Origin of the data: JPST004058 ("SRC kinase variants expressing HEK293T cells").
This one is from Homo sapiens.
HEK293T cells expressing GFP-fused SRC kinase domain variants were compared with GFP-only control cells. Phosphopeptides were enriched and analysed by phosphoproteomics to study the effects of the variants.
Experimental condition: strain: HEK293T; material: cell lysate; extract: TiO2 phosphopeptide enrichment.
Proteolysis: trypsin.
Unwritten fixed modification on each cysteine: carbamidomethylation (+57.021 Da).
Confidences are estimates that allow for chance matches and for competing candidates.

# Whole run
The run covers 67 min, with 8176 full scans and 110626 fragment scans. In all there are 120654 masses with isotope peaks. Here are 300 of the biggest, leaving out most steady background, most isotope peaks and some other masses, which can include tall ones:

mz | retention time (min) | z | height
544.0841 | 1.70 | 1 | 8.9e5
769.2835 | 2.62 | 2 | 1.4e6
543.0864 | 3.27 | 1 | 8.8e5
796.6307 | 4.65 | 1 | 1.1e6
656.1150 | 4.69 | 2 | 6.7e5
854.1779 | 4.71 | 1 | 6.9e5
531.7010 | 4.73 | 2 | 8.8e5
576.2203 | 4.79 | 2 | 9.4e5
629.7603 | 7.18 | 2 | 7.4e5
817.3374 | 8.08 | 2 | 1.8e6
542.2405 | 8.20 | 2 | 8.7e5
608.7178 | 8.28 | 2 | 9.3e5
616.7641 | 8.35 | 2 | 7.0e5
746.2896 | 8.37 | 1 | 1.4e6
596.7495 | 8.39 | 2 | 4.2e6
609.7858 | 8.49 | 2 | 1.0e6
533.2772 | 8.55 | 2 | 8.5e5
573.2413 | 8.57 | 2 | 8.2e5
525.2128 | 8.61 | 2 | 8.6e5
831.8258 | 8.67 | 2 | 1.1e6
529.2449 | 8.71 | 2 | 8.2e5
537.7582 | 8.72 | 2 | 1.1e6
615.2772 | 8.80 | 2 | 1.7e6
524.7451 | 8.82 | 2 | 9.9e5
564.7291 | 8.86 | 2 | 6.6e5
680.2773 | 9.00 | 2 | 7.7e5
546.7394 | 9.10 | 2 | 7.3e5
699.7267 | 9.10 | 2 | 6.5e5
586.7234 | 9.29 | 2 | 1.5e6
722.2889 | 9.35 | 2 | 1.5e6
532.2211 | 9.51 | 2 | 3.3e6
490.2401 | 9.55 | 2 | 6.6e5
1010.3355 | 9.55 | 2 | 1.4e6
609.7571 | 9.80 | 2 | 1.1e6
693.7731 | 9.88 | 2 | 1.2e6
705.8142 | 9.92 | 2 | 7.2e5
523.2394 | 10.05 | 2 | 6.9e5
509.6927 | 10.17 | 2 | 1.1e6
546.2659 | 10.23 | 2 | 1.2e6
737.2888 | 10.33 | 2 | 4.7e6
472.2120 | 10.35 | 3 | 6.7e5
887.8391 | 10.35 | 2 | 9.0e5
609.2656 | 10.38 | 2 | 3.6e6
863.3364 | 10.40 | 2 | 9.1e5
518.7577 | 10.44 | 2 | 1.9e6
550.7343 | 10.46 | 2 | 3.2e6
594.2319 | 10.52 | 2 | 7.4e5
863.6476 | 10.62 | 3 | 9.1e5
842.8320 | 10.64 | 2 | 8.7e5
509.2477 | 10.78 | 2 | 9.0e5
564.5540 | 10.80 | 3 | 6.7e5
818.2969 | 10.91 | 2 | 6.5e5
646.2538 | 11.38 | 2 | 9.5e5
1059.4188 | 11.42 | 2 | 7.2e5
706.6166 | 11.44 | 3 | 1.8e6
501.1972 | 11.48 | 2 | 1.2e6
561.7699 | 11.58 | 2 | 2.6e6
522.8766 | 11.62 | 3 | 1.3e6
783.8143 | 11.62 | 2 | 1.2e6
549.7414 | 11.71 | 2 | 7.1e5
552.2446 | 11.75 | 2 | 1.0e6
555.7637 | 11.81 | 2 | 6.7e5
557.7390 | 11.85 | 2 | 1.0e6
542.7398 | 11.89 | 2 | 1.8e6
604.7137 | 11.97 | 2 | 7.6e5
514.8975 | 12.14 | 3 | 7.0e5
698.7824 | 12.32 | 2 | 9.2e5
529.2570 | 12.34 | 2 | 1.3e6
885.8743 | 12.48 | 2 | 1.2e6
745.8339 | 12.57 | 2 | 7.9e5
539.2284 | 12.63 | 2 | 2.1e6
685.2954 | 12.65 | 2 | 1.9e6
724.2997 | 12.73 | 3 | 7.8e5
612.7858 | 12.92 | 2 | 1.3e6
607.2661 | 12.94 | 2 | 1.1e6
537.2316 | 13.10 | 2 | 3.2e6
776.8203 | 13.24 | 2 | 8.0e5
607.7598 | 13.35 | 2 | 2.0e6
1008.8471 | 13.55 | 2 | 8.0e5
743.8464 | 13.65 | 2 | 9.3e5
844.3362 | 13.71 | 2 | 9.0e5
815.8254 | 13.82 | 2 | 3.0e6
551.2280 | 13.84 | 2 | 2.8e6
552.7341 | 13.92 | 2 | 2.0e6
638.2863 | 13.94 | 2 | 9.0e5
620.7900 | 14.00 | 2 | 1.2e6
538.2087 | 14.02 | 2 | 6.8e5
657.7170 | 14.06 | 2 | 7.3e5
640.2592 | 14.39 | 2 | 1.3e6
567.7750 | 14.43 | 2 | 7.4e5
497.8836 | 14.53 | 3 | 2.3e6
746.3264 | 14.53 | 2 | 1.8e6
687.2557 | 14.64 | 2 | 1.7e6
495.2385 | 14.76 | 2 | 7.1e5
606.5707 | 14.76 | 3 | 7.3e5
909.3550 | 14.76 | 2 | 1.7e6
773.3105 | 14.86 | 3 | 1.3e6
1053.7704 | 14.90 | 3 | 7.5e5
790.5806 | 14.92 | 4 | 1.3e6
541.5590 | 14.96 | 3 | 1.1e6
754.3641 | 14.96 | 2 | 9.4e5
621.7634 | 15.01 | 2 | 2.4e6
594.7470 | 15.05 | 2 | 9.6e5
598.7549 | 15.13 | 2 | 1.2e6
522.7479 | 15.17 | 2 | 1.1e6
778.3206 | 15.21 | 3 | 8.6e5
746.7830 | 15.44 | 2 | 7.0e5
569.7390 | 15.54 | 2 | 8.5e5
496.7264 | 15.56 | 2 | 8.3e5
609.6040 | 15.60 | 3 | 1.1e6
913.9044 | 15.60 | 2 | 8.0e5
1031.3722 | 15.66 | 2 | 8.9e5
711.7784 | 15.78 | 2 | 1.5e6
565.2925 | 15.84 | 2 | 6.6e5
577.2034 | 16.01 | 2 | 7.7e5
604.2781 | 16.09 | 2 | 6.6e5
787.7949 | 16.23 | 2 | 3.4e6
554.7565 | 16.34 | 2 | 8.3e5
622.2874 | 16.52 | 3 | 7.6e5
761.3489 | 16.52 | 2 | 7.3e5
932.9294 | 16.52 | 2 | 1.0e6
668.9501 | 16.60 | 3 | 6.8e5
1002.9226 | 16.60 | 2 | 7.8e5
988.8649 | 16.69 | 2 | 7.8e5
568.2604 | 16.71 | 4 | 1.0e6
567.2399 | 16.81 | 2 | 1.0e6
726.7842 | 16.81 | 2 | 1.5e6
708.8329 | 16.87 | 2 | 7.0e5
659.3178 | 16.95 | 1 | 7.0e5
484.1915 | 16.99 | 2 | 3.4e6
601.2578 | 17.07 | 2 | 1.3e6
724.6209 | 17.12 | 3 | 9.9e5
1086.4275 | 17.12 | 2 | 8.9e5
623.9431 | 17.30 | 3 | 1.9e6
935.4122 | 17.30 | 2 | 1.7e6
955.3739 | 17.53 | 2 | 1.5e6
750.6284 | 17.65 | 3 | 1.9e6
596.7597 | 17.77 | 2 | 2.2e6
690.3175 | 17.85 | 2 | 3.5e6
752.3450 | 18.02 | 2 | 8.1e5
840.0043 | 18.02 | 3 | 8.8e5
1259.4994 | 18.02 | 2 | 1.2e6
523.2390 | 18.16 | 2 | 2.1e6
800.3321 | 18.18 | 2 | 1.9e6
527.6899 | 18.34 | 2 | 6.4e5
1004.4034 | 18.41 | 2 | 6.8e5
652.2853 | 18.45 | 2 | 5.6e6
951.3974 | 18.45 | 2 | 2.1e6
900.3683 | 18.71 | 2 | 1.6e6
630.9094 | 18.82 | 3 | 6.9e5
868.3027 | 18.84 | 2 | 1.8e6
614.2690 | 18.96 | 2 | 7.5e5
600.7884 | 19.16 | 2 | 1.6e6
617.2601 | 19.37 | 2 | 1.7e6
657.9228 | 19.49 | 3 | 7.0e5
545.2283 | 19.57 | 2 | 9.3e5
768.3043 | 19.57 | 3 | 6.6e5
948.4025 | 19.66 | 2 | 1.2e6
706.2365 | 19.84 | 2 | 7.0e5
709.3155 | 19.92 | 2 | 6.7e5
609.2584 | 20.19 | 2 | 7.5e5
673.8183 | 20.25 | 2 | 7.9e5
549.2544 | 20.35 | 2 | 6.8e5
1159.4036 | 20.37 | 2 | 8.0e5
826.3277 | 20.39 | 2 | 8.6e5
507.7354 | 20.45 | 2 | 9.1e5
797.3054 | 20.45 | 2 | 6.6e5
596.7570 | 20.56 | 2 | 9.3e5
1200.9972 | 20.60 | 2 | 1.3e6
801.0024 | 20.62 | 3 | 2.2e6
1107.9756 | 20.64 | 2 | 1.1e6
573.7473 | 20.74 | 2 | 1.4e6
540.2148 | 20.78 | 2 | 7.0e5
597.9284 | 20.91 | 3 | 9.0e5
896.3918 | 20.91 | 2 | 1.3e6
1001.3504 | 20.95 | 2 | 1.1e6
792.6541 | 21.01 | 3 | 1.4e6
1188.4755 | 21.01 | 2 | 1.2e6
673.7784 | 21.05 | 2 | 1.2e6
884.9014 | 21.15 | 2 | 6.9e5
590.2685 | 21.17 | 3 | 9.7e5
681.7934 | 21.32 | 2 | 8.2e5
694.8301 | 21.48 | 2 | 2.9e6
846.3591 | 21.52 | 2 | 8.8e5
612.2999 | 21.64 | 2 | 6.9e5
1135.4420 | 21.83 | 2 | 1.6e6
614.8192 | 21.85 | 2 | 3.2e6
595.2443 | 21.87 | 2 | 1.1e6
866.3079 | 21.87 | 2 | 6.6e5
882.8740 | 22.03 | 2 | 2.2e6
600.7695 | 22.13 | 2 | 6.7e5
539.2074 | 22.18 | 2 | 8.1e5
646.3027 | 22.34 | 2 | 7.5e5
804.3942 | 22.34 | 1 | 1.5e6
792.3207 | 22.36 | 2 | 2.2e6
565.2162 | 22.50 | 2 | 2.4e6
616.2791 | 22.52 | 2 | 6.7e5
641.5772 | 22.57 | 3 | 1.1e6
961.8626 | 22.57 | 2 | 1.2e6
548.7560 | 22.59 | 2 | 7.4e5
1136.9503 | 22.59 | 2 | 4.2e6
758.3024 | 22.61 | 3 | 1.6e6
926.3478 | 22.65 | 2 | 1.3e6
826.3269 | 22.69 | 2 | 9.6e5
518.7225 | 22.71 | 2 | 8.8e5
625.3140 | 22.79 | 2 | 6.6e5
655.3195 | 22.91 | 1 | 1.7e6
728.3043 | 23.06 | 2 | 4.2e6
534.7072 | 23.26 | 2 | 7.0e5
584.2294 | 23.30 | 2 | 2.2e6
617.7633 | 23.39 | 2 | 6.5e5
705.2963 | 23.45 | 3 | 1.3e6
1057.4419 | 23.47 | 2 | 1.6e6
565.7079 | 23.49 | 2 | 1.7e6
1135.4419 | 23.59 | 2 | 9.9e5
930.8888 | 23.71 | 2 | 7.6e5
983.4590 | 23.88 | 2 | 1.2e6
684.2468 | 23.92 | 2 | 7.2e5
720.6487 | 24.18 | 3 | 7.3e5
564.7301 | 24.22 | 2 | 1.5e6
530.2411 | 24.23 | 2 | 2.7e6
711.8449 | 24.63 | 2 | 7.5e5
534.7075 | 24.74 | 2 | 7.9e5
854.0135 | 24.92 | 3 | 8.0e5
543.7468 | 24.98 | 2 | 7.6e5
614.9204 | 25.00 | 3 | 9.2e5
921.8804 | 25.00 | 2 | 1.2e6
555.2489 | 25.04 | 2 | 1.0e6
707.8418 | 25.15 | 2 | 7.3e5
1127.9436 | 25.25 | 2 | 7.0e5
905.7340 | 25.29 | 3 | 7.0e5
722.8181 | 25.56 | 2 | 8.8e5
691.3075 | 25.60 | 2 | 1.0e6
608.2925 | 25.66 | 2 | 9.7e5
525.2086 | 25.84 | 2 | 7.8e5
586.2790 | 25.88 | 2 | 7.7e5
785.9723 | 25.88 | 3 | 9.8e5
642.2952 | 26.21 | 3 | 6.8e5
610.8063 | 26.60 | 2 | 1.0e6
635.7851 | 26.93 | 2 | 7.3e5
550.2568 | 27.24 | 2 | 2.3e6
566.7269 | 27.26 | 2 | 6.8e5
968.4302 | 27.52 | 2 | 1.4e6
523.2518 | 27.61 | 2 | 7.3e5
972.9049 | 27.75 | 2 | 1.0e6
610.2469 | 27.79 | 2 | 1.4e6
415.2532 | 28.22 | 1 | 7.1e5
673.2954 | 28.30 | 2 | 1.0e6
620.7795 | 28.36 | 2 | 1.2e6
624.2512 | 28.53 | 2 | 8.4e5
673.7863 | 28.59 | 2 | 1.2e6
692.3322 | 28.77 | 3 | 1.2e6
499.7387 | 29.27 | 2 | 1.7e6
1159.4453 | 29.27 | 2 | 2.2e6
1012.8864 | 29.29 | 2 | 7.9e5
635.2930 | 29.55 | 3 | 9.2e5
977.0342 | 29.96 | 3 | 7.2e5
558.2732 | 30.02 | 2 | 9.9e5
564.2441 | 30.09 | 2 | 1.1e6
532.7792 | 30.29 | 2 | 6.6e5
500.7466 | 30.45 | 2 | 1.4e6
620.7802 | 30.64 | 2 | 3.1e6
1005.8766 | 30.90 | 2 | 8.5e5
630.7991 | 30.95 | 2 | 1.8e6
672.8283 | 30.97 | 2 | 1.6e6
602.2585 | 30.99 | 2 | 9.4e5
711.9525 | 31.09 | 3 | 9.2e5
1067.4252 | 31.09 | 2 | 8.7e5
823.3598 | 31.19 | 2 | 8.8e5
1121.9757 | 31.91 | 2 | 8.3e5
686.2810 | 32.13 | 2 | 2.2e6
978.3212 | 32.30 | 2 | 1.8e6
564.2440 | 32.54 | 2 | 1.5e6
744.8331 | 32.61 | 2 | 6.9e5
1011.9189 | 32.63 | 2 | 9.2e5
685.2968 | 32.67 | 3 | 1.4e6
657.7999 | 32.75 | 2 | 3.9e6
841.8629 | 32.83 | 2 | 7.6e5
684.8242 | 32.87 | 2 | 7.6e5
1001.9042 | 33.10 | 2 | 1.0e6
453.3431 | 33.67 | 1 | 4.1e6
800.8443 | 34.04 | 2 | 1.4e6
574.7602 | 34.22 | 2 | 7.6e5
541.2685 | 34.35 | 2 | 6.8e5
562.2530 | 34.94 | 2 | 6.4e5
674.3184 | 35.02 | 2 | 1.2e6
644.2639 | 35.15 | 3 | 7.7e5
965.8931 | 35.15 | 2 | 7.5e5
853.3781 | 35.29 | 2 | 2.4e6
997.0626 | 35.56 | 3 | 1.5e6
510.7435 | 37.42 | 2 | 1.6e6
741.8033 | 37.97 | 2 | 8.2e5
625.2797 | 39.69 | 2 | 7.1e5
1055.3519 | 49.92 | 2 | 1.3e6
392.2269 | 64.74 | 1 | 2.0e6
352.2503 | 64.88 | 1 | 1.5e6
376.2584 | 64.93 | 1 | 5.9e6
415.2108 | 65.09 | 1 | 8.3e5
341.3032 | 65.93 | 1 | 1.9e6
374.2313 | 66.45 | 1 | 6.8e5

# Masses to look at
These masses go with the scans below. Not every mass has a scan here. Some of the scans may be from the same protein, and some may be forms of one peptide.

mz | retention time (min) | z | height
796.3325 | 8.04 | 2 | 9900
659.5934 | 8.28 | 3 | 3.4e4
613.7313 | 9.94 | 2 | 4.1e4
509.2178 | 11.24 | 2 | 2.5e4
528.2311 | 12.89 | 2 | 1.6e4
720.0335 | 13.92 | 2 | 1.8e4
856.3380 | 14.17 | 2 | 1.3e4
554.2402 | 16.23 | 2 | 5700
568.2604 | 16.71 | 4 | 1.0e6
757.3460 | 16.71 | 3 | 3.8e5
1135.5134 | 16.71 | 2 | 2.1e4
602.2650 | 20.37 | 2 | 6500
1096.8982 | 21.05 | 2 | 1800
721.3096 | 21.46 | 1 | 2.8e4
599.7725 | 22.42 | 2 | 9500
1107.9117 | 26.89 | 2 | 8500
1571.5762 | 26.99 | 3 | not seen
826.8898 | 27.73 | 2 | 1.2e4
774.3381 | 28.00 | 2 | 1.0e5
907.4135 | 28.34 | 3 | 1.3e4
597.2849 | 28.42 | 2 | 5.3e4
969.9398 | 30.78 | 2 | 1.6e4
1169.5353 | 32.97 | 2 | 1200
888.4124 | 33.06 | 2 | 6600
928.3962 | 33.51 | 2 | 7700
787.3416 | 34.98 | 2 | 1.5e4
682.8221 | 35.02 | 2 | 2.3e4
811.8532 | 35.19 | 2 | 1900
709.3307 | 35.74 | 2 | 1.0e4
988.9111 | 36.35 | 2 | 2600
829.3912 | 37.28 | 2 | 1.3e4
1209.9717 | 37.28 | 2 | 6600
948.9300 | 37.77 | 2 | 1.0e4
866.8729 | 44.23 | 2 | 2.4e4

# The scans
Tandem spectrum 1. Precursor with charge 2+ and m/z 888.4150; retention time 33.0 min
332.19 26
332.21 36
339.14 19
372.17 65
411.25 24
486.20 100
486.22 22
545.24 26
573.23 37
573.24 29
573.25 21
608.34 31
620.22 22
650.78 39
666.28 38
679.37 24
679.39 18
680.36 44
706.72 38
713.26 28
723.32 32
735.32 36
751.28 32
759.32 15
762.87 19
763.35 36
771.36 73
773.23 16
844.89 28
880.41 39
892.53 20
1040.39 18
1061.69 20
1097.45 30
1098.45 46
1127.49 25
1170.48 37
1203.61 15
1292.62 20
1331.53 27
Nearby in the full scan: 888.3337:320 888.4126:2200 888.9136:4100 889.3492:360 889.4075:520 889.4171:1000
Annotated peaks: 332.19 [y3], 608.34 [y5], 679.37 [y6], 771.36 [y13(2+)], 372.17 [b3], 486.20 [b4], 573.24 [b5], 1097.45 [b9], 1331.53 [b11], 666.28 [b11(2+)], 723.32 [b7-H2O], 545.24 [a5], 339.14 [int. HNS]
Putative peptide: AYHNSPAY[Phospho]LAYINAK
How sure: 85%
Close rivals: AYHNS[Phospho]PAYLAYINAK - 15%
The peaks do not settle the modification site.
From: SWI/SNF-related matrix-associated actin-dependent regulator of chromatin subfamily E member 1 (SMARCE1, Q969G3)

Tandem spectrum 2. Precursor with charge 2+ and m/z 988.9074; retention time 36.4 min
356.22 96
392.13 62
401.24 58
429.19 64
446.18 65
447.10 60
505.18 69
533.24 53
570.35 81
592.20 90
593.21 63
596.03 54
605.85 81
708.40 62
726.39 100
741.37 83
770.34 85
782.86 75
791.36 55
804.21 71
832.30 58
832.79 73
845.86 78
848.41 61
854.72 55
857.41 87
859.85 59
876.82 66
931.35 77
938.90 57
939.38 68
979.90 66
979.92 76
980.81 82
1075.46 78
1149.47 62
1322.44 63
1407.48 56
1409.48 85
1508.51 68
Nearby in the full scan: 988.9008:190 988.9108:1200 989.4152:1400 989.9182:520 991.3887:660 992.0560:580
Annotated peaks: 592.20 [y4], 1407.48 [y11], 1508.51 [y12], 356.22 [b3], 570.35 [b5], 726.39 [b7-H2O], 979.90 [p-H2O(2+)]
Putative peptide: LLELTSSYS[Phospho]PDVSDY[Phospho]K
How sure: 30%
Close rivals: LLELTSSY[Phospho]SPDVSDY[Phospho]K - 25%; LLELTSS[Phospho]YSPDVSDY[Phospho]K - 10%; LLELTSSYS[Phospho]PDVS[Phospho]DYK - 5%
The peaks do not settle the modification site.
From: Coilin (COIL, P38432), if the peptide is right

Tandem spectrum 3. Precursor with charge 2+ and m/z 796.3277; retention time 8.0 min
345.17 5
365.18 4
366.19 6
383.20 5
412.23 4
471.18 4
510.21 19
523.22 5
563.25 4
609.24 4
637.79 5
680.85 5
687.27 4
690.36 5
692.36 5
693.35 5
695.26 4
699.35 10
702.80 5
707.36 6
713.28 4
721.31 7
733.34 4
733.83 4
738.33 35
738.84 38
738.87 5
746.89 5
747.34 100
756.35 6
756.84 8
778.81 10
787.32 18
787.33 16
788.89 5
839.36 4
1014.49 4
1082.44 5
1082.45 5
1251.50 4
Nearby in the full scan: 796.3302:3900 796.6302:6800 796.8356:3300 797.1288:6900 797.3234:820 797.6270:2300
Annotated peaks: 1082.45 [y10], 510.21 [b4], 412.23 [b4-H3PO4], 747.34 [p-H3PO4(2+)], 787.33 [p-H2O(2+)]
Putative peptide: VRSS[Phospho]PSGNTQSS[Phospho]PK
How sure: 20%
Close rivals: VRSS[Phospho]PSGNTQS[Phospho]SPK - 15%; VRSS[Phospho]PS[Phospho]GNTQSSPK - 5%; VRSS[Phospho]PSGNT[Phospho]QSSPK - 5%
The peaks do not settle the modification site.
From: B-cell CLL/lymphoma 9 protein (BCL9, O00512), if the peptide is right

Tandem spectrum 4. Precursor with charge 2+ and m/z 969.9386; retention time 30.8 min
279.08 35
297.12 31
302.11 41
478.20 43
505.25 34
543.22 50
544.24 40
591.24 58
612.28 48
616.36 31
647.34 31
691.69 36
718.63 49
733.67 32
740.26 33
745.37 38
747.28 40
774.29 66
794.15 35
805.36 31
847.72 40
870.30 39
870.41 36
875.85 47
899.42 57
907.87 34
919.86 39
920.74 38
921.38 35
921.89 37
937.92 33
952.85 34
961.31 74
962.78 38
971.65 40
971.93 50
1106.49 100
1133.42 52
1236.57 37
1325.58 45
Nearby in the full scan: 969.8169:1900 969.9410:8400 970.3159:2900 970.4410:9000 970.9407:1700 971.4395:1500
Annotated peaks: 1106.49 [y9], 591.24 [b5], 1133.42 [b9]
Putative peptide: AEDFQIEGY[Phospho]NPHPTIK
How sure: 55%
From: Thymidylate synthase (TYMS, P04818), if the peptide is right

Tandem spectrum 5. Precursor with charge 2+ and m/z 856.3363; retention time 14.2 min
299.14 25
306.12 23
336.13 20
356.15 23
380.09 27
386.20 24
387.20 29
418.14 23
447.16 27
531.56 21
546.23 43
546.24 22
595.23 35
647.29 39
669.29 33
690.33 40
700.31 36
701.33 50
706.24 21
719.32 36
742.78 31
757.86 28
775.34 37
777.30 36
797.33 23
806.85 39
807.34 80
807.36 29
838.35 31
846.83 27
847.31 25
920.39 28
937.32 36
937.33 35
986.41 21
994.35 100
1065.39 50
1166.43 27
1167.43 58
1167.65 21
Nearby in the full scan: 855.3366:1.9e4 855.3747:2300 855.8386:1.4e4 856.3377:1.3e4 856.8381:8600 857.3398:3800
Annotated peaks: 418.14 [y2], 706.24 [y4], 937.32 [y7], 994.35 [y8], 1065.39 [y9], 1166.43 [y10], 777.30 [y13(2+)], 447.16 [b4], 546.23 [b5], 647.29 [b6], 775.34 [b8], 700.31 [b7-H2O], 807.34 [p-H3PO4(2+)], 847.31 [p-H2O(2+)]
Putative peptide: SACQVTAGGSSQCY[Phospho]R
How sure: 99%
From: Transcription termination factor 2 (TTF2, Q9UNY4)

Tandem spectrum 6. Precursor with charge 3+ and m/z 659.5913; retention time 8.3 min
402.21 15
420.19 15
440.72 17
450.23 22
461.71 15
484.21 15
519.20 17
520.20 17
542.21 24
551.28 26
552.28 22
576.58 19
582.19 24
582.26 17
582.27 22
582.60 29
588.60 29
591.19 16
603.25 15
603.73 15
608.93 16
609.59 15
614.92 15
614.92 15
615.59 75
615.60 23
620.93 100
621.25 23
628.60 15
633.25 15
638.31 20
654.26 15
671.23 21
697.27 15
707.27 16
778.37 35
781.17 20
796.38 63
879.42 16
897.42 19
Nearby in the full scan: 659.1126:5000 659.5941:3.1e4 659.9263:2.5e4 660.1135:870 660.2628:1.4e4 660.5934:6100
Annotated peaks: 450.23 [y4], 551.28 [y5], 638.31 [y6], 796.38 [y8], 897.42 [y9], 402.21 [b4], 591.19 [b10(2+)], 778.37 [y8-H2O], 879.42 [y9-H2O], 542.21 [b10-H3PO4(2+)], 582.19 [b10-H2O(2+)], 621.25 [b12-H3PO4(2+)]
Putative peptide: SRTGS[Phospho]ESS[Phospho]QTGTSTTSSR
How sure: 15%
Close rivals: SRTGSES[Phospho]S[Phospho]QTGTSTTSSR - 15%; SRTGS[Phospho]ES[Phospho]SQTGTSTTSSR - 15%; S[Phospho]RTGSESS[Phospho]QTGTSTTSSR - 10%
The peaks do not settle the modification site.
From: Eukaryotic translation initiation factor 4B (EIF4B, P23588), if the peptide is right

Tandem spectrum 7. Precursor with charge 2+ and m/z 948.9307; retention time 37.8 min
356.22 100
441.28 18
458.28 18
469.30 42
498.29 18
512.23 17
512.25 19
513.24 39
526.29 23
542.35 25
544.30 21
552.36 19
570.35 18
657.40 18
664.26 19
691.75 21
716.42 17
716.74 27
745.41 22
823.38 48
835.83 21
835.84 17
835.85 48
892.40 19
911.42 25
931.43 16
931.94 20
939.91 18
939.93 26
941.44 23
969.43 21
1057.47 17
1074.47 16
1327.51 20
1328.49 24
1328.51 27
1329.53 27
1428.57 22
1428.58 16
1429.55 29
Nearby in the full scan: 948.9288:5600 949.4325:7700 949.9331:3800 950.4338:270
Annotated peaks: 512.23 [y4], 823.38 [y7], 1327.51 [y11], 664.26 [y11(2+)], 1428.57 [y12], 835.84 [y14(2+)], 892.40 [y15(2+)], 356.22 [b3], 469.30 [b4], 570.35 [b5], 1074.47 [b9], 969.43 [b8-H2O], 542.35 [a5], 939.93 [p-H2O(2+)], 1328.51 [y11+i]
Putative peptide: LLELTSSY[Phospho]SPDVSDYK
How sure: 80%
From: Coilin (COIL, P38432), if the peptide is right

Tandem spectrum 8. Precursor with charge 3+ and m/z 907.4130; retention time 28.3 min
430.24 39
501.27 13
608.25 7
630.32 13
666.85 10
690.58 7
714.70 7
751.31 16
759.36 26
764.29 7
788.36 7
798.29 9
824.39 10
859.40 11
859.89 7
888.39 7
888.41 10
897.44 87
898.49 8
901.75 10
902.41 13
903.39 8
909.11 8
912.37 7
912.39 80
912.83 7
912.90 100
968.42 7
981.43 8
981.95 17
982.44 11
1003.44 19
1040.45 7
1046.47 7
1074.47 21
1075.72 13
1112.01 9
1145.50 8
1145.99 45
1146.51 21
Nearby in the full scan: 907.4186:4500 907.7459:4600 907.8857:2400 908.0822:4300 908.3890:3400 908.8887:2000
Annotated peaks: 430.24 [y4], 501.27 [y5], 630.32 [y6], 759.36 [y7], 888.41 [y8], 1003.44 [y9], 1074.47 [y10], 1145.50 [y11], 751.31 [y13(2+)], 912.39 [y16(2+)], 897.44 [b8], 666.85 [b12(2+)], 788.36 [b13(2+)], 859.40 [b15(2+)], 981.43 [b17(2+)], 1145.99 [b20(2+)], 903.39 [y16-H2O(2+)], 901.75 [p-NH3(3+)], 912.90 [y16(2+)+i]
Putative peptide: IRGPEESQPPQLY[Phospho]AADEEEAPGTR
How sure: 90%
From: Exosome complex component MTR3 (EXOSC6, Q5RKV6)

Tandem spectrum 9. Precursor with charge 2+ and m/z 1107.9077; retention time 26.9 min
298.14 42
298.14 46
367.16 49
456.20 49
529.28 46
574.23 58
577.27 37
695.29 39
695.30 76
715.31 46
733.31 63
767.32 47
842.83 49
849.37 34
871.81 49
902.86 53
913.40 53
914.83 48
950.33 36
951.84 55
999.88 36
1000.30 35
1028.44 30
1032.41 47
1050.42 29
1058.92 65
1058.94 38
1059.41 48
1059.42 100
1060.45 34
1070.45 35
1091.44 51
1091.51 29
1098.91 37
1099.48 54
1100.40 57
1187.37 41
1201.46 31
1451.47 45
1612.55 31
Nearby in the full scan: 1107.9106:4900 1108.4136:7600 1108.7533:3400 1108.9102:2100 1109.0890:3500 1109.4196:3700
Annotated peaks: 695.30 [y7], 913.40 [y9], 1028.44 [y10], 914.83 [y18(2+)], 950.33 [y19(2+)], 999.88 [y20(2+)], 733.31 [b8], 1187.37 [b12], 298.14 [b3-H2O], 456.20 [b5-H2O], 715.31 [b8-H2O], 1058.92 [p-H3PO4(2+)], 1098.91 [p-H2O(2+)], 1059.42 [p-H3PO4(2+)+i]
Putative peptide: ESVASMGADS[Phospho]GDDFASDGSSSR
How sure: 60%
Close rivals: ESVAS[Phospho]MGADSGDDFASDGSSSR - 25%
The peaks do not settle the modification site.
From: Golgin subfamily A member 1 (GOLGA1, Q92805)

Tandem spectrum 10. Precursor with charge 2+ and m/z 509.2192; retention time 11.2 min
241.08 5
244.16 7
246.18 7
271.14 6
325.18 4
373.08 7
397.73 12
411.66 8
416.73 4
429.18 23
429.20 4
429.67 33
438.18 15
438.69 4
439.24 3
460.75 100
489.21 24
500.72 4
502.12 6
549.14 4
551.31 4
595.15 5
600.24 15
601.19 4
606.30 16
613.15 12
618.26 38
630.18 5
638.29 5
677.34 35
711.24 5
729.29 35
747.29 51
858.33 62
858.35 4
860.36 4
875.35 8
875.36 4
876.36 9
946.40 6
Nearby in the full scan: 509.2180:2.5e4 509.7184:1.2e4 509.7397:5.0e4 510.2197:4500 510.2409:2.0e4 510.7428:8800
Annotated peaks: 246.18 [y2], 489.21 [y3], 618.26 [y4], 747.29 [y5], 875.36 [y6], 438.18 [y6(2+)], 946.40 [y7], 271.14 [b3], 600.24 [y4-H2O], 729.29 [y5-H2O], 858.33 [y6-NH3], 429.18 [y6-H2O(2+)], 429.67 [y6-NH3(2+)], 373.08 [int. EY[Phospho]], 502.12 [int. EEY[Phospho]], 601.19 [int. EEY[Phospho]V], 630.18 [int. QEEY[Phospho]]
Putative peptide: AAQEEY[Phospho]VK
How sure: 99%
From: Fructose-bisphosphate aldolase A (ALDOA, P04075)

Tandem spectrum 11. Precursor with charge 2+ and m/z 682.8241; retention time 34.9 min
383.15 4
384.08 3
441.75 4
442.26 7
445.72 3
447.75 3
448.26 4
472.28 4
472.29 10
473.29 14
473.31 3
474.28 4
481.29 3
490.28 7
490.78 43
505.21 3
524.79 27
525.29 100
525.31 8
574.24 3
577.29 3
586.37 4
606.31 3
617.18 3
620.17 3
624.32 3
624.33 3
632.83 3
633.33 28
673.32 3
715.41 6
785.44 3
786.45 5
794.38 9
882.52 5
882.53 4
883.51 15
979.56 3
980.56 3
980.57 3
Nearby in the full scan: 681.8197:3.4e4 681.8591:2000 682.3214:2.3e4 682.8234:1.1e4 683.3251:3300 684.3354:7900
Annotated peaks: 473.29 [y4], 586.37 [y5]
Putative peptide: [Acetyl]-M[Oxidation]GEM[Oxidation]QGALARAR
How sure: 50%
From: Isoform 3 of Serine/threonine-protein kinase Sgk1 (SGK1, O00141-3), if the peptide is right

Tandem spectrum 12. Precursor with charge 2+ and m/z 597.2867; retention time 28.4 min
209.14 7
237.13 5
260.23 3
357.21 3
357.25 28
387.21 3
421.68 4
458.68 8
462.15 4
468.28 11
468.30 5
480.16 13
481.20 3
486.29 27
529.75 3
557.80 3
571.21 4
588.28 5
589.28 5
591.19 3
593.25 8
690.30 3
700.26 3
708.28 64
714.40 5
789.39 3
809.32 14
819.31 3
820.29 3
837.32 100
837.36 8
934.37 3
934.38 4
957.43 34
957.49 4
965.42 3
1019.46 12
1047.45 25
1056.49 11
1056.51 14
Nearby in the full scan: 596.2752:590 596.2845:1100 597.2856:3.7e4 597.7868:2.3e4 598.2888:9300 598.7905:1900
Annotated peaks: 357.25 [y3], 486.29 [y4], 714.40 [y6], 957.43 [y7], 1056.49 [y8], 237.13 [b2], 480.16 [b3], 593.25 [b4], 708.28 [b5], 837.32 [b6], 934.37 [b7], 1047.45 [b8], 468.28 [y4-H2O], 462.15 [b3-H2O], 819.31 [b6-H2O], 458.68 [b7-H2O(2+)], 209.14 [a2], 809.32 [a6], 1019.46 [a8], 588.28 [p-H2O(2+)], 571.21 [int. VY[Phospho]LD]
Putative peptide: HVY[Phospho]LDEPIK
How sure: 99%
From: Sarcolemmal membrane-associated protein (SLMAP, Q14BN4)

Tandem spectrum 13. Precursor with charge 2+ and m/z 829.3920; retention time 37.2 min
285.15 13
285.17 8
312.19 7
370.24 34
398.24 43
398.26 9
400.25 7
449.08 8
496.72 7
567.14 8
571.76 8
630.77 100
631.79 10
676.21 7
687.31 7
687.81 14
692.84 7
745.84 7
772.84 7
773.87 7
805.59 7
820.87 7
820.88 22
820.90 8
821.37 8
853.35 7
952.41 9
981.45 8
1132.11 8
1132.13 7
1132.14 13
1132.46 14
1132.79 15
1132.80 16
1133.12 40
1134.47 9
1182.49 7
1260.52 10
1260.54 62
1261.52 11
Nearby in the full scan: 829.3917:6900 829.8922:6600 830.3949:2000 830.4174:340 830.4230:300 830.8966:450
Annotated peaks: 1260.54 [y10], 630.77 [y10(2+)], 687.31 [y11(2+)], 772.84 [y13(2+)], 285.15 [b3], 398.24 [b4], 853.35 [b7], 952.41 [b8], 1182.49 [b10], 370.24 [a4], 820.88 [p-NH3(2+)]
Putative peptide: LGNLPY[Phospho]DVTEESIK
How sure: 80%
From: Eukaryotic translation initiation factor 4B (EIF4B, P23588), if the peptide is right

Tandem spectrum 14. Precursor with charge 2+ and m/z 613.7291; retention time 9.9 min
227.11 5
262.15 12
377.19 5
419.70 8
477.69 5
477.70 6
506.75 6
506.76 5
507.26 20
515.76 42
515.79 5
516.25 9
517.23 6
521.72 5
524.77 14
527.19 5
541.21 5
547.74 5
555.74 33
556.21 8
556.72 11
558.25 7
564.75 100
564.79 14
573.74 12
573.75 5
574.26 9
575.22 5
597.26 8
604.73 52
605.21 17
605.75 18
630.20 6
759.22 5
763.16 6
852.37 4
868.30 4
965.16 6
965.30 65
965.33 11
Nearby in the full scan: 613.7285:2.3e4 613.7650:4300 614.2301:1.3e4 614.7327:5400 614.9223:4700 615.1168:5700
Annotated peaks: 262.15 [y2], 597.26 [y5], 556.21 [y8(2+)], 630.20 [b4], 965.30 [b7], 605.21 [p-NH3(2+)]
Putative peptide: DY[Phospho]DRGYDSR
How sure: 95%
From: Eukaryotic translation initiation factor 4B (EIF4B, P23588)

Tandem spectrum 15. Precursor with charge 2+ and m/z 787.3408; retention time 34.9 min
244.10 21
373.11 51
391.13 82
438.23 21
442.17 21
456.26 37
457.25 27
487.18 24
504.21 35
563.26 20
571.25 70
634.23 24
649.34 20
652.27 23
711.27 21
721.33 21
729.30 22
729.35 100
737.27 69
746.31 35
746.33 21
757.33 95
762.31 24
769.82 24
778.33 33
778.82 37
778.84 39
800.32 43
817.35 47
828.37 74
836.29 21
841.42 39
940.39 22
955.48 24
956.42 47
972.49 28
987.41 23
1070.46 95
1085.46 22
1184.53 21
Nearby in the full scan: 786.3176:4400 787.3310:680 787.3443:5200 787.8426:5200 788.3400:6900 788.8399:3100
Annotated peaks: 571.25 [y5], 757.33 [y6], 828.37 [y7], 956.42 [y8], 1070.46 [y9], 391.13 [b3], 504.21 [b4], 746.31 [b6], 817.35 [b7], 972.49 [y9-H3PO4], 373.11 [b3-H2O], 800.32 [b7-NH3], 778.33 [p-H2O(2+)], 778.82 [p-NH3(2+)], 778.84 [p-H2O(2+)+i]
Putative peptide: CTELNQAWSS[Phospho]LGK
How sure: 65%
Close rivals: CTELNQAWS[Phospho]SLGK - 35%
The peaks do not settle the modification site.
From: Spectrin alpha chain, non-erythrocytic 1 (SPTAN1, Q13813)

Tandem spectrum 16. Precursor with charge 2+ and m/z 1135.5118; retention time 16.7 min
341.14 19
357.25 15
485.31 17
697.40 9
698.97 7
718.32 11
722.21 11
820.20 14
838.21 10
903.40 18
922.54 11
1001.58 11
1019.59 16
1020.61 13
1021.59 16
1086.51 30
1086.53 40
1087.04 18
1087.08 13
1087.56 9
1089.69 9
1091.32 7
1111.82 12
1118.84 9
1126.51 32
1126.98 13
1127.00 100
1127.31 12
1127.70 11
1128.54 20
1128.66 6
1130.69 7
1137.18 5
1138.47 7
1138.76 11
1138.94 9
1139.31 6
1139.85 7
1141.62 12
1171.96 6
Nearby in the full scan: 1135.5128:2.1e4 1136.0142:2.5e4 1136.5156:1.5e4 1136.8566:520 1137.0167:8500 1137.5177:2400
Annotated peaks: 357.25 [y3], 485.31 [y4], 922.54 [y8], 1019.59 [y9], 838.21 [b6], 1001.58 [y9-H2O], 820.20 [b6-H2O], 1086.53 [p-H3PO4(2+)], 1126.51 [p-H2O(2+)], 1127.00 [p-NH3(2+)]
Putative peptide: EEDCHS[Phospho]PTSKPPKPDQPLK
How sure: 90%
From: Eukaryotic translation initiation factor 4B (EIF4B, P23588)

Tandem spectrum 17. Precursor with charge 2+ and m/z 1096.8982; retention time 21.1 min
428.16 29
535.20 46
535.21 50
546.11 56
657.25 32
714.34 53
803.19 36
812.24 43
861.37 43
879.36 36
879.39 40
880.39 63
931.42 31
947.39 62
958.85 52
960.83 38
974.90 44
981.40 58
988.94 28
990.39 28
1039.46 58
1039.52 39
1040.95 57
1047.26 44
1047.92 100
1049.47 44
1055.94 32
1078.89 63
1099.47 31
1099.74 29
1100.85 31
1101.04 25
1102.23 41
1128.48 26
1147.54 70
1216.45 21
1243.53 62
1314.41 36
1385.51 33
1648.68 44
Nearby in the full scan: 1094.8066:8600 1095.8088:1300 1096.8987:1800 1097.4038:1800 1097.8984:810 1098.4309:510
Annotated peaks: 803.19 [y6], 1047.26 [y8], 1314.41 [y11], 958.85 [y16(2+)], 535.20 [b4], 879.36 [b7], 1648.68 [b14], 1216.45 [y11-H3PO4], 861.37 [b7-H2O], 1243.53 [b11-H2O], 981.40 [b17-H3PO4(2+)], 1047.92 [p-H3PO4(2+)]
Putative peptide: FEEESKEPVADEEEEDS[Phospho]D
How sure: 80%
From: Methylosome subunit pICln (CLNS1A, P54105), if the peptide is right

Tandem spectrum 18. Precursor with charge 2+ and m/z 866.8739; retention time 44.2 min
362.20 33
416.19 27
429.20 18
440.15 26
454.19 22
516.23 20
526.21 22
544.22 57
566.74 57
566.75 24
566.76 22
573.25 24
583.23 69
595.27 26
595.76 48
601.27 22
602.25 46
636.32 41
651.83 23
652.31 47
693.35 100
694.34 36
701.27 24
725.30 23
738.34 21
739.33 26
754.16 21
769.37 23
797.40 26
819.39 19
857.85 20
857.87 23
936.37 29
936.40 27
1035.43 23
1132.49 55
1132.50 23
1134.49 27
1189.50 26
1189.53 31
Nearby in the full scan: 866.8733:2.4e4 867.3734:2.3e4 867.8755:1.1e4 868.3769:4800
Annotated peaks: 636.32 [y4], 693.35 [y5], 936.37 [y6], 1035.43 [y7], 1132.50 [y8], 566.75 [y8(2+)], 1189.53 [y9], 595.27 [y9(2+)], 544.22 [b5], 526.21 [b5-H2O], 583.23 [b6-H2O], 516.23 [a5], 857.87 [p-H2O(2+)]
Putative peptide: EEGDLGPVY[Phospho]GFQWR
How sure: 90%
From: Thymidylate synthase (TYMS, P04818)

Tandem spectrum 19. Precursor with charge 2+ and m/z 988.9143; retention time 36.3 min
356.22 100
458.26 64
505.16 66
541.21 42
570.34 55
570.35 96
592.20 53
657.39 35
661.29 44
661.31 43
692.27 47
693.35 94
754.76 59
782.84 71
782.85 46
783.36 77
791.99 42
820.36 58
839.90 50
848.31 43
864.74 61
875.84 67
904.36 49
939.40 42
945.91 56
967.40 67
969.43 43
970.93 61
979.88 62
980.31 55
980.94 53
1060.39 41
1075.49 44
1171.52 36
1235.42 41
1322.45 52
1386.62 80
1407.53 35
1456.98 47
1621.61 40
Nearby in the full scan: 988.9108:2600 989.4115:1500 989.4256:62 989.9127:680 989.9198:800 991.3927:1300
Annotated peaks: 505.16 [y3], 592.20 [y4], 754.76 [y12(2+)], 1621.61 [y13], 875.84 [y14(2+)], 356.22 [b3], 570.35 [b5], 657.39 [b6], 1171.52 [b10], 969.43 [b8-H2O]
Putative peptide: LLELTSSY[Phospho]SPDVSDY[Phospho]K
How sure: 40%
Close rivals: LLELTS[Phospho]SYSPDVSDY[Phospho]K - 20%; LLELTSSYS[Phospho]PDVSDY[Phospho]K - 10%; LLELTSS[Phospho]YSPDVSDY[Phospho]K - 10%
The peaks do not settle the modification site.
From: Coilin (COIL, P38432), if the peptide is right

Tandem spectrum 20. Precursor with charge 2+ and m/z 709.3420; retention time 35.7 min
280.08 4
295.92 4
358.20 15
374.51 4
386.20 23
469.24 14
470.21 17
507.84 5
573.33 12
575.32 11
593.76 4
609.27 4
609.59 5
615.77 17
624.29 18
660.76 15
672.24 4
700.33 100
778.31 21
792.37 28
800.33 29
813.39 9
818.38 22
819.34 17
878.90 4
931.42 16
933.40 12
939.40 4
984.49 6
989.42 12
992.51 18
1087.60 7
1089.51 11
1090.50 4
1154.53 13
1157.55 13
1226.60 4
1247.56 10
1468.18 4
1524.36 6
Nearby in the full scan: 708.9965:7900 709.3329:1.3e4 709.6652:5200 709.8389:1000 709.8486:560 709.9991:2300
Annotated peaks: 575.32 [y5], 931.42 [y7], 1089.51 [y9], 1247.56 [y11], 624.29 [y11(2+)], 386.20 [b5], 800.33 [y6-H2O], 615.77 [y11-NH3(2+)], 469.24 [b6-H2O], 700.33 [p-H2O(2+)], 470.21 [int. LY[Phospho]I]
Putative peptide: GLGTGTLY[Phospho]IAESR
How sure: 90%
From: Methylosome subunit pICln (CLNS1A, P54105)

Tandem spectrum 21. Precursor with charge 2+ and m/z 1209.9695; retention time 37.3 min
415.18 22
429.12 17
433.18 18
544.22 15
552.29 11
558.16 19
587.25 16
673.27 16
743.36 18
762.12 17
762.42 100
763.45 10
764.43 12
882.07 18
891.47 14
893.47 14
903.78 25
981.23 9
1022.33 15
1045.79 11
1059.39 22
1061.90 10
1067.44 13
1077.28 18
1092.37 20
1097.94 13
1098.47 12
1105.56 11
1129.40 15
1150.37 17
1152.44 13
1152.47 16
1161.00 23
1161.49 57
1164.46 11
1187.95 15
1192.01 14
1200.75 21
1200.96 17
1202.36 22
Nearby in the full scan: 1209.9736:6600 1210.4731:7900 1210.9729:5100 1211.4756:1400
Annotated peaks: 552.29 [y4], 762.42 [y6], 891.47 [y7], 1105.56 [y9], 415.18 [b4], 544.22 [b5], 673.27 [b6], 1161.00 [p-H3PO4(2+)], 1200.96 [p-H2O(2+)]
Putative peptide: VADEEEEDS[Phospho]DDDVEPITEFR
How sure: 90%
From: Methylosome subunit pICln (CLNS1A, P54105)

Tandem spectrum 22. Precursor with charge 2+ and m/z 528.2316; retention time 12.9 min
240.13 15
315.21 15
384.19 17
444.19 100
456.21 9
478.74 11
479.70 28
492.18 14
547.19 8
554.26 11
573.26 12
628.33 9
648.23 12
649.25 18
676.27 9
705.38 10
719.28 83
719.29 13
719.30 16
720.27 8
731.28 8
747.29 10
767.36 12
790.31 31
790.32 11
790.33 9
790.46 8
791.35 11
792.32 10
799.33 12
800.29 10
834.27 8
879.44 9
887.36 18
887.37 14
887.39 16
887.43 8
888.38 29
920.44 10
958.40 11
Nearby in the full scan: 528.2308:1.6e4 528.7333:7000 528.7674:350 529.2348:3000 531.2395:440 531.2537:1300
Annotated peaks: 547.19 [y3], 648.23 [y4], 719.28 [y5], 790.32 [y6], 887.36 [y7], 444.19 [y7(2+)], 958.40 [y8], 479.70 [y8(2+)]
Putative peptide: PAPAATY[Phospho]ER
How sure: 99%
From: Ribonuclease P protein subunit p14 (RPP14, O95059)

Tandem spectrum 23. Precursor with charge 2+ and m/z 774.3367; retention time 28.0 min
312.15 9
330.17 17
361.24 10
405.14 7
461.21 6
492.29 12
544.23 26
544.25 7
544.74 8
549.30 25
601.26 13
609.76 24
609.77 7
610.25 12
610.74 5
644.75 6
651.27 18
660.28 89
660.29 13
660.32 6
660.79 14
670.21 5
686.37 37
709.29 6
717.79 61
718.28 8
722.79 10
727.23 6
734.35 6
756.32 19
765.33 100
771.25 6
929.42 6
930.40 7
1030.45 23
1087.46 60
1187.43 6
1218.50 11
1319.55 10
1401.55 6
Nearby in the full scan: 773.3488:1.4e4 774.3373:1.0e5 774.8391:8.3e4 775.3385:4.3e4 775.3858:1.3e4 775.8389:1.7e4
Annotated peaks: 361.24 [y3], 492.29 [y4], 549.30 [y5], 686.37 [y6], 1030.45 [y8], 1087.46 [y9], 544.23 [y9(2+)], 1218.50 [y10], 609.76 [y10(2+)], 1319.55 [y11], 660.28 [y11(2+)], 717.79 [y12(2+)], 330.17 [b3], 461.21 [b4], 1187.43 [b10], 644.75 [b11(2+)], 1401.55 [b12], 651.27 [y11-H2O(2+)], 709.29 [y12-NH3(2+)], 312.15 [b3-H2O], 601.26 [b6-H2O], 765.33 [p-H2O(2+)], 405.14 [int. DTMG]
Putative peptide: IDTMGTY[Phospho]HGMTLK
How sure: 99%
From: Parafibromin (CDC73, Q6P1J9)

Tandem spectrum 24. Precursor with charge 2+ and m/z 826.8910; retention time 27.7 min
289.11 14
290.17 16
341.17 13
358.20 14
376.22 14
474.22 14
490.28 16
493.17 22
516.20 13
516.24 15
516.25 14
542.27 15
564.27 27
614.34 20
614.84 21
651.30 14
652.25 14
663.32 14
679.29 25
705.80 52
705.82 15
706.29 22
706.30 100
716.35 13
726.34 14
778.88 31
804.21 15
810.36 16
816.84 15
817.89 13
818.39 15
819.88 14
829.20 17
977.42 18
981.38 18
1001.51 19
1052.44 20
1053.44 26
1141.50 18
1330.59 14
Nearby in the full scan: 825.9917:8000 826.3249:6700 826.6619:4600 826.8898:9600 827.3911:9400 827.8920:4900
Annotated peaks: 716.35 [y7], 1001.51 [y10], 652.25 [b5], 1052.44 [b9], 290.17 [b3-H2O], 817.89 [p-H2O(2+)], 818.39 [p-NH3(2+)]
Putative peptide: HGLTY[Phospho]ATIDGSVNPK
How sure: 55%
From: Transcription termination factor 2 (TTF2, Q9UNY4), if the peptide is right

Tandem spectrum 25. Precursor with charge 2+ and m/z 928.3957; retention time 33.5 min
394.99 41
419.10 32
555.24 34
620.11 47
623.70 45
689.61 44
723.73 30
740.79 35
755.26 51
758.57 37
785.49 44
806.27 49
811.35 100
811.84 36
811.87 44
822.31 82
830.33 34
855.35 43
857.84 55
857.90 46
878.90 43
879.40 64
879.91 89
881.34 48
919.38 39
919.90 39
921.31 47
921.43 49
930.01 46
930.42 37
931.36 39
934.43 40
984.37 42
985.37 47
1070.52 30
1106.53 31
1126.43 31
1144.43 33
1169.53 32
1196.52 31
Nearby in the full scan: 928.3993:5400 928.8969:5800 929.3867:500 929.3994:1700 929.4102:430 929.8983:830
Annotated peaks: 1106.53 [y9], 811.35 [y13(2+)], 984.37 [b8], 855.35 [b14(2+)], 555.24 [b5-H3PO4], 1070.52 [b10-H3PO4], 879.40 [p-H3PO4(2+)], 919.38 [p-H2O(2+)], 919.90 [p-NH3(2+)], 985.37 [b8+i]
Putative peptide: AYHNS[Phospho]PAYLAY[Phospho]INAK
How sure: 80%
Close rivals: AYHNS[Phospho]PAY[Phospho]LAYINAK - 10%
The peaks do not settle the modification site.
From: SWI/SNF-related matrix-associated actin-dependent regulator of chromatin subfamily E member 1 (SMARCE1, Q969G3)

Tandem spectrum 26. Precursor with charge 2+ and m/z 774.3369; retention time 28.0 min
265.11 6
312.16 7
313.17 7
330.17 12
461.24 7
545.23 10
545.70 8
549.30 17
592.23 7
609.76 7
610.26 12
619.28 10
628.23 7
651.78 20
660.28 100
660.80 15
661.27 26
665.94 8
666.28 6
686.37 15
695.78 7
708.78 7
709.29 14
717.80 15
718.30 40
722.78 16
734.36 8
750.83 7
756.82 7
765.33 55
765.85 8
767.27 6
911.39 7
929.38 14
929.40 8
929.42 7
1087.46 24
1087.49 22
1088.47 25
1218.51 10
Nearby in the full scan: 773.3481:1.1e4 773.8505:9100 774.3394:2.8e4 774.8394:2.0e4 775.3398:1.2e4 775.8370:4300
The same precursor as scan 23 and at about the same time. Recurring here: that scan's b3, y5, y6, y9, y10, y10(2+), y11(2+) and y12(2+).
Annotated peaks: 549.30 [y5], 686.37 [y6], 929.40 [y7], 1087.46 [y9], 1218.51 [y10], 609.76 [y10(2+)], 660.28 [y11(2+)], 717.80 [y12(2+)], 330.17 [b3], 619.28 [b6], 911.39 [y7-H2O], 651.78 [y11-NH3(2+)], 708.78 [y12-H2O(2+)], 709.29 [y12-NH3(2+)], 312.16 [b3-H2O], 765.33 [p-H2O(2+)]
Putative peptide: IDTMGTY[Phospho]HGMTLK
How sure: 99%
From: Parafibromin (CDC73, Q6P1J9)

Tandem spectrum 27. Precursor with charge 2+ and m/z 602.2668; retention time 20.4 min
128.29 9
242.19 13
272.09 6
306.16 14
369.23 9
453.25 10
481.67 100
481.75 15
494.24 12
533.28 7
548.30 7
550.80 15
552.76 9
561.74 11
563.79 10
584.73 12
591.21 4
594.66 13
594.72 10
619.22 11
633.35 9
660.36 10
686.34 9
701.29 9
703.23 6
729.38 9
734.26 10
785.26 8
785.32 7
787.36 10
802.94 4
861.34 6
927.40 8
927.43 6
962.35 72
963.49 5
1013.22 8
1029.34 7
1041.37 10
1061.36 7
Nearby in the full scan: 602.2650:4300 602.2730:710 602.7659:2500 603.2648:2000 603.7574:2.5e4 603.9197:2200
Annotated peaks: 619.22 [y4], 734.26 [y5], 962.35 [y7], 481.67 [y7(2+)], 242.19 [b2], 453.25 [b4-NH3]
Putative peptide: KLPMDY[Phospho]SNR
How sure: 90%
From: Activity-dependent neuroprotector homeobox protein 2 (ADNP2, Q6IQ32)

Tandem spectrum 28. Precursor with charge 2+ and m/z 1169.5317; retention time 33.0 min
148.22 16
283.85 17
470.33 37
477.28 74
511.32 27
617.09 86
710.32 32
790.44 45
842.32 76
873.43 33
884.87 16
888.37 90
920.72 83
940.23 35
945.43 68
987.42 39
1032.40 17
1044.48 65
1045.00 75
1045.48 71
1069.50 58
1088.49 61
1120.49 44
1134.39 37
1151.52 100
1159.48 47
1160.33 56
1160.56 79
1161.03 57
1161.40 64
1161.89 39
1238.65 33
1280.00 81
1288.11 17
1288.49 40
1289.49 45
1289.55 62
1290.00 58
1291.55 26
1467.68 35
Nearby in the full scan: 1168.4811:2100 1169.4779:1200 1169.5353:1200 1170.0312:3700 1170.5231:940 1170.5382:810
Annotated peaks: no assignments
Putative peptide: no confident match

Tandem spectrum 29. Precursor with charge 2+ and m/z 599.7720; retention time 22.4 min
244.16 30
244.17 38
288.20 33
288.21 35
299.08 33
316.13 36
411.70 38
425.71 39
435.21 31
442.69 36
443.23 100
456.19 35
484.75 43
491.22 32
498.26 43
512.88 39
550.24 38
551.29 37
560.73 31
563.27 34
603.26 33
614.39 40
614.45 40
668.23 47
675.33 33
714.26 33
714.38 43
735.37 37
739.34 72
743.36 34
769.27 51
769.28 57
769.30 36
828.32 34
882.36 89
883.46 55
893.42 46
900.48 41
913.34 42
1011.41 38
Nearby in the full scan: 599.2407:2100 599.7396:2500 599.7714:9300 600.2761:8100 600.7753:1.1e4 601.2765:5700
Annotated peaks: 443.23 [y4], 743.36 [y6], 550.24 [y8(2+)], 456.19 [b3], 563.27 [y5-NH3]
Putative peptide: VY[Phospho]LYHGPNR
How sure: 90%
From: Transcription termination factor 2 (TTF2, Q9UNY4)

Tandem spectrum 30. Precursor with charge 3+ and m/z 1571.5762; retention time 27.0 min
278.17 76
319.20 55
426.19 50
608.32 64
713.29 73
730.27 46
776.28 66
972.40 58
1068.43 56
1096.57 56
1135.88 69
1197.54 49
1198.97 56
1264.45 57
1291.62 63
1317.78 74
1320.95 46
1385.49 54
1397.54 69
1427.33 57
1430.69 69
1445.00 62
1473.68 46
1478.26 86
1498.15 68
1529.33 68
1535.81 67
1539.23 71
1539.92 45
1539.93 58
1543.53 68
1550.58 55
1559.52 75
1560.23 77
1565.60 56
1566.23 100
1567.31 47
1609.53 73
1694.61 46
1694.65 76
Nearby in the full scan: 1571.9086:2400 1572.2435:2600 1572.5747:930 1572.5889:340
Annotated peaks: 319.20 [y3], 1543.53 [y26(2+)], 713.29 [b6], 1068.43 [b9], 1385.49 [y12-NH3], 1565.60 [p-H2O(3+)]
Putative peptide: VEEEPEEEPEETAEDTTEDTEQDEDEEM[Oxidation]DVGT[Phospho]DEEEETAK
How sure: 35%
Close rivals: VEEEPEEEPEETAEDTTEDTEQDEDEEM[Oxidation]DVGTDEEEET[Phospho]AK - 15%
The peaks do not settle the modification site.
From: Endoplasmin (HSP90B1, P14625), if the peptide is right

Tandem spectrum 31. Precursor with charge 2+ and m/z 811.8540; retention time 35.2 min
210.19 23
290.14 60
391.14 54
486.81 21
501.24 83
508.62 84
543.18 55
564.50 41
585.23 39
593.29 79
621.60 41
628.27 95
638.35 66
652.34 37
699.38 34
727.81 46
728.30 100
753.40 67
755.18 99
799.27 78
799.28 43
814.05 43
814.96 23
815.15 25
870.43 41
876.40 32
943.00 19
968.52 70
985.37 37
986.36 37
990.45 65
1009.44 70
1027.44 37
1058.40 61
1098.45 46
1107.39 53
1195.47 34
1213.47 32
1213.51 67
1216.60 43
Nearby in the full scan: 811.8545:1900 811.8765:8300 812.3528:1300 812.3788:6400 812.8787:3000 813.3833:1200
Annotated peaks: 290.14 [y2], 799.28 [y5], 985.37 [y6], 1098.45 [y7], 1213.47 [y8], 727.81 [y10(2+)], 638.35 [b6], 1195.47 [y8-H2O]
Putative peptide: APIQDIWY[Phospho]HEDR
How sure: 99%
From: Small ribosomal subunit protein mS23 (MRPS23, Q9Y3D9)

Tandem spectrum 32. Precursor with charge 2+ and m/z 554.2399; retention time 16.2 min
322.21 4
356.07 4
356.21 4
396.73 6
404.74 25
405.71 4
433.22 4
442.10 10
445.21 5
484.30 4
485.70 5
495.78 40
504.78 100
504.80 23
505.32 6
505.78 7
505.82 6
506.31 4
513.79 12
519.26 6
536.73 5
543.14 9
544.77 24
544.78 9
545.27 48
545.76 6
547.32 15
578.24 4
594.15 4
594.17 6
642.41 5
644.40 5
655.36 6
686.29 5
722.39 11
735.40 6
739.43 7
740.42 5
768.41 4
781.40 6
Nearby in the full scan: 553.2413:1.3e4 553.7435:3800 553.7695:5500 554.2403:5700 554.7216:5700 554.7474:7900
Annotated peaks: 547.32 [y5], 735.40 [y7], 442.10 [b3-H2O], 543.14 [b4-H2O]
Putative peptide: EY[Phospho]STSIATR
How sure: 90%
From: Cell cycle checkpoint protein RAD17 (RAD17, O75943)

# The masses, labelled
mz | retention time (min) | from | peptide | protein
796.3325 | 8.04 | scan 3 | VRSS[Phospho]PSGNTQSS[Phospho]PK (only a guess) | BCL9, if the peptide is right
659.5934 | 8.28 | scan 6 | SRTGS[Phospho]ESS[Phospho]QTGTSTTSSR (only a guess) | EIF4B, if the peptide is right
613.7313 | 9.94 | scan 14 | DY[Phospho]DRGYDSR | EIF4B
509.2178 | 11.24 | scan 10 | AAQEEY[Phospho]VK | ALDOA
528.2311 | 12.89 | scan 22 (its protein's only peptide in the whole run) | PAPAATY[Phospho]ER | RPP14 (rests on one peptide)
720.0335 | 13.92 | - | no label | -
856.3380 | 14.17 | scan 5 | SACQVTAGGSSQCY[Phospho]R | TTF2
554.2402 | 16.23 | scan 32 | EY[Phospho]STSIATR | RAD17
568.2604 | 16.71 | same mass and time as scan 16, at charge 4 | EEDCHS[Phospho]PTSKPPKPDQPLK | EIF4B
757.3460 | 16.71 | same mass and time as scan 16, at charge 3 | EEDCHS[Phospho]PTSKPPKPDQPLK | EIF4B
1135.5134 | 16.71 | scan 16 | EEDCHS[Phospho]PTSKPPKPDQPLK | EIF4B
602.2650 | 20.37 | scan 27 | KLPMDY[Phospho]SNR | ADNP2
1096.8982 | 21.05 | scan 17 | FEEESKEPVADEEEEDS[Phospho]D (uncertain) | CLNS1A, if the peptide is right
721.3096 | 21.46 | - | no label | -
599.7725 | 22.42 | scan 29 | VY[Phospho]LYHGPNR | TTF2
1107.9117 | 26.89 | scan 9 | ESVASMGADS[Phospho]GDDFASDGSSSR (site uncertain) | GOLGA1
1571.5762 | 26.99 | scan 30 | VEEEPEEEPEETAEDTTEDTEQDEDEEM[Oxidation]DVGT[Phospho]DEEEETAK (only a guess) | HSP90B1, if the peptide is right
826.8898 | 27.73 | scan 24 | HGLTY[Phospho]ATIDGSVNPK (uncertain) | TTF2, if the peptide is right
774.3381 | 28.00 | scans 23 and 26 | IDTMGTY[Phospho]HGMTLK | CDC73
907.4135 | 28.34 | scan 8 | IRGPEESQPPQLY[Phospho]AADEEEAPGTR | EXOSC6
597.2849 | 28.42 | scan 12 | HVY[Phospho]LDEPIK | SLMAP
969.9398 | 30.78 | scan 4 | AEDFQIEGY[Phospho]NPHPTIK (uncertain) | TYMS, if the peptide is right
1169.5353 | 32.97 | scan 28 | no label | -
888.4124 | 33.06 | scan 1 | AYHNSPAY[Phospho]LAYINAK (site uncertain) | SMARCE1
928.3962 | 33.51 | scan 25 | AYHNS[Phospho]PAYLAY[Phospho]INAK (site uncertain) | SMARCE1
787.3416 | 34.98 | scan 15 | CTELNQAWSS[Phospho]LGK (site uncertain) | SPTAN1
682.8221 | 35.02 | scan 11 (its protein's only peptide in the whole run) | [Acetyl]-M[Oxidation]GEM[Oxidation]QGALARAR (uncertain) | SGK1, if the peptide is right (rests on one peptide)
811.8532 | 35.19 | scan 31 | APIQDIWY[Phospho]HEDR | MRPS23
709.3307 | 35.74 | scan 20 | GLGTGTLY[Phospho]IAESR | CLNS1A
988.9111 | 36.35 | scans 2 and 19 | LLELTSSY[Phospho]SPDVSDY[Phospho]K (only a guess) | COIL, if the peptide is right
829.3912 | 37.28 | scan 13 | LGNLPY[Phospho]DVTEESIK (uncertain) | EIF4B, if the peptide is right
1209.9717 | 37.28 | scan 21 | VADEEEEDS[Phospho]DDDVEPITEFR | CLNS1A
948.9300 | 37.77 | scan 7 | LLELTSSY[Phospho]SPDVSDYK (uncertain) | COIL, if the peptide is right
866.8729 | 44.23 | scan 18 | EEGDLGPVY[Phospho]GFQWR | TYMS

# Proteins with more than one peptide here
- Scans 5 and 29: 2 peptides of Transcription termination factor 2 (TTF2, Q9UNY4). These scans cover residues 510-524 and 671-679 of its 1162 residues. Scan 24 may belong here too.
- Scans 14 and 16: 2 peptides of Eukaryotic translation initiation factor 4B (EIF4B, P23588). These scans cover residues 265-273 and 454-472 of its 611 residues. Scans 6 and 13 may belong here too.
- Scans 20 and 21: 2 peptides of Methylosome subunit pICln (CLNS1A, P54105). These scans cover residues 31-43 and 94-113 of its 237 residues. Scan 17 may belong here too.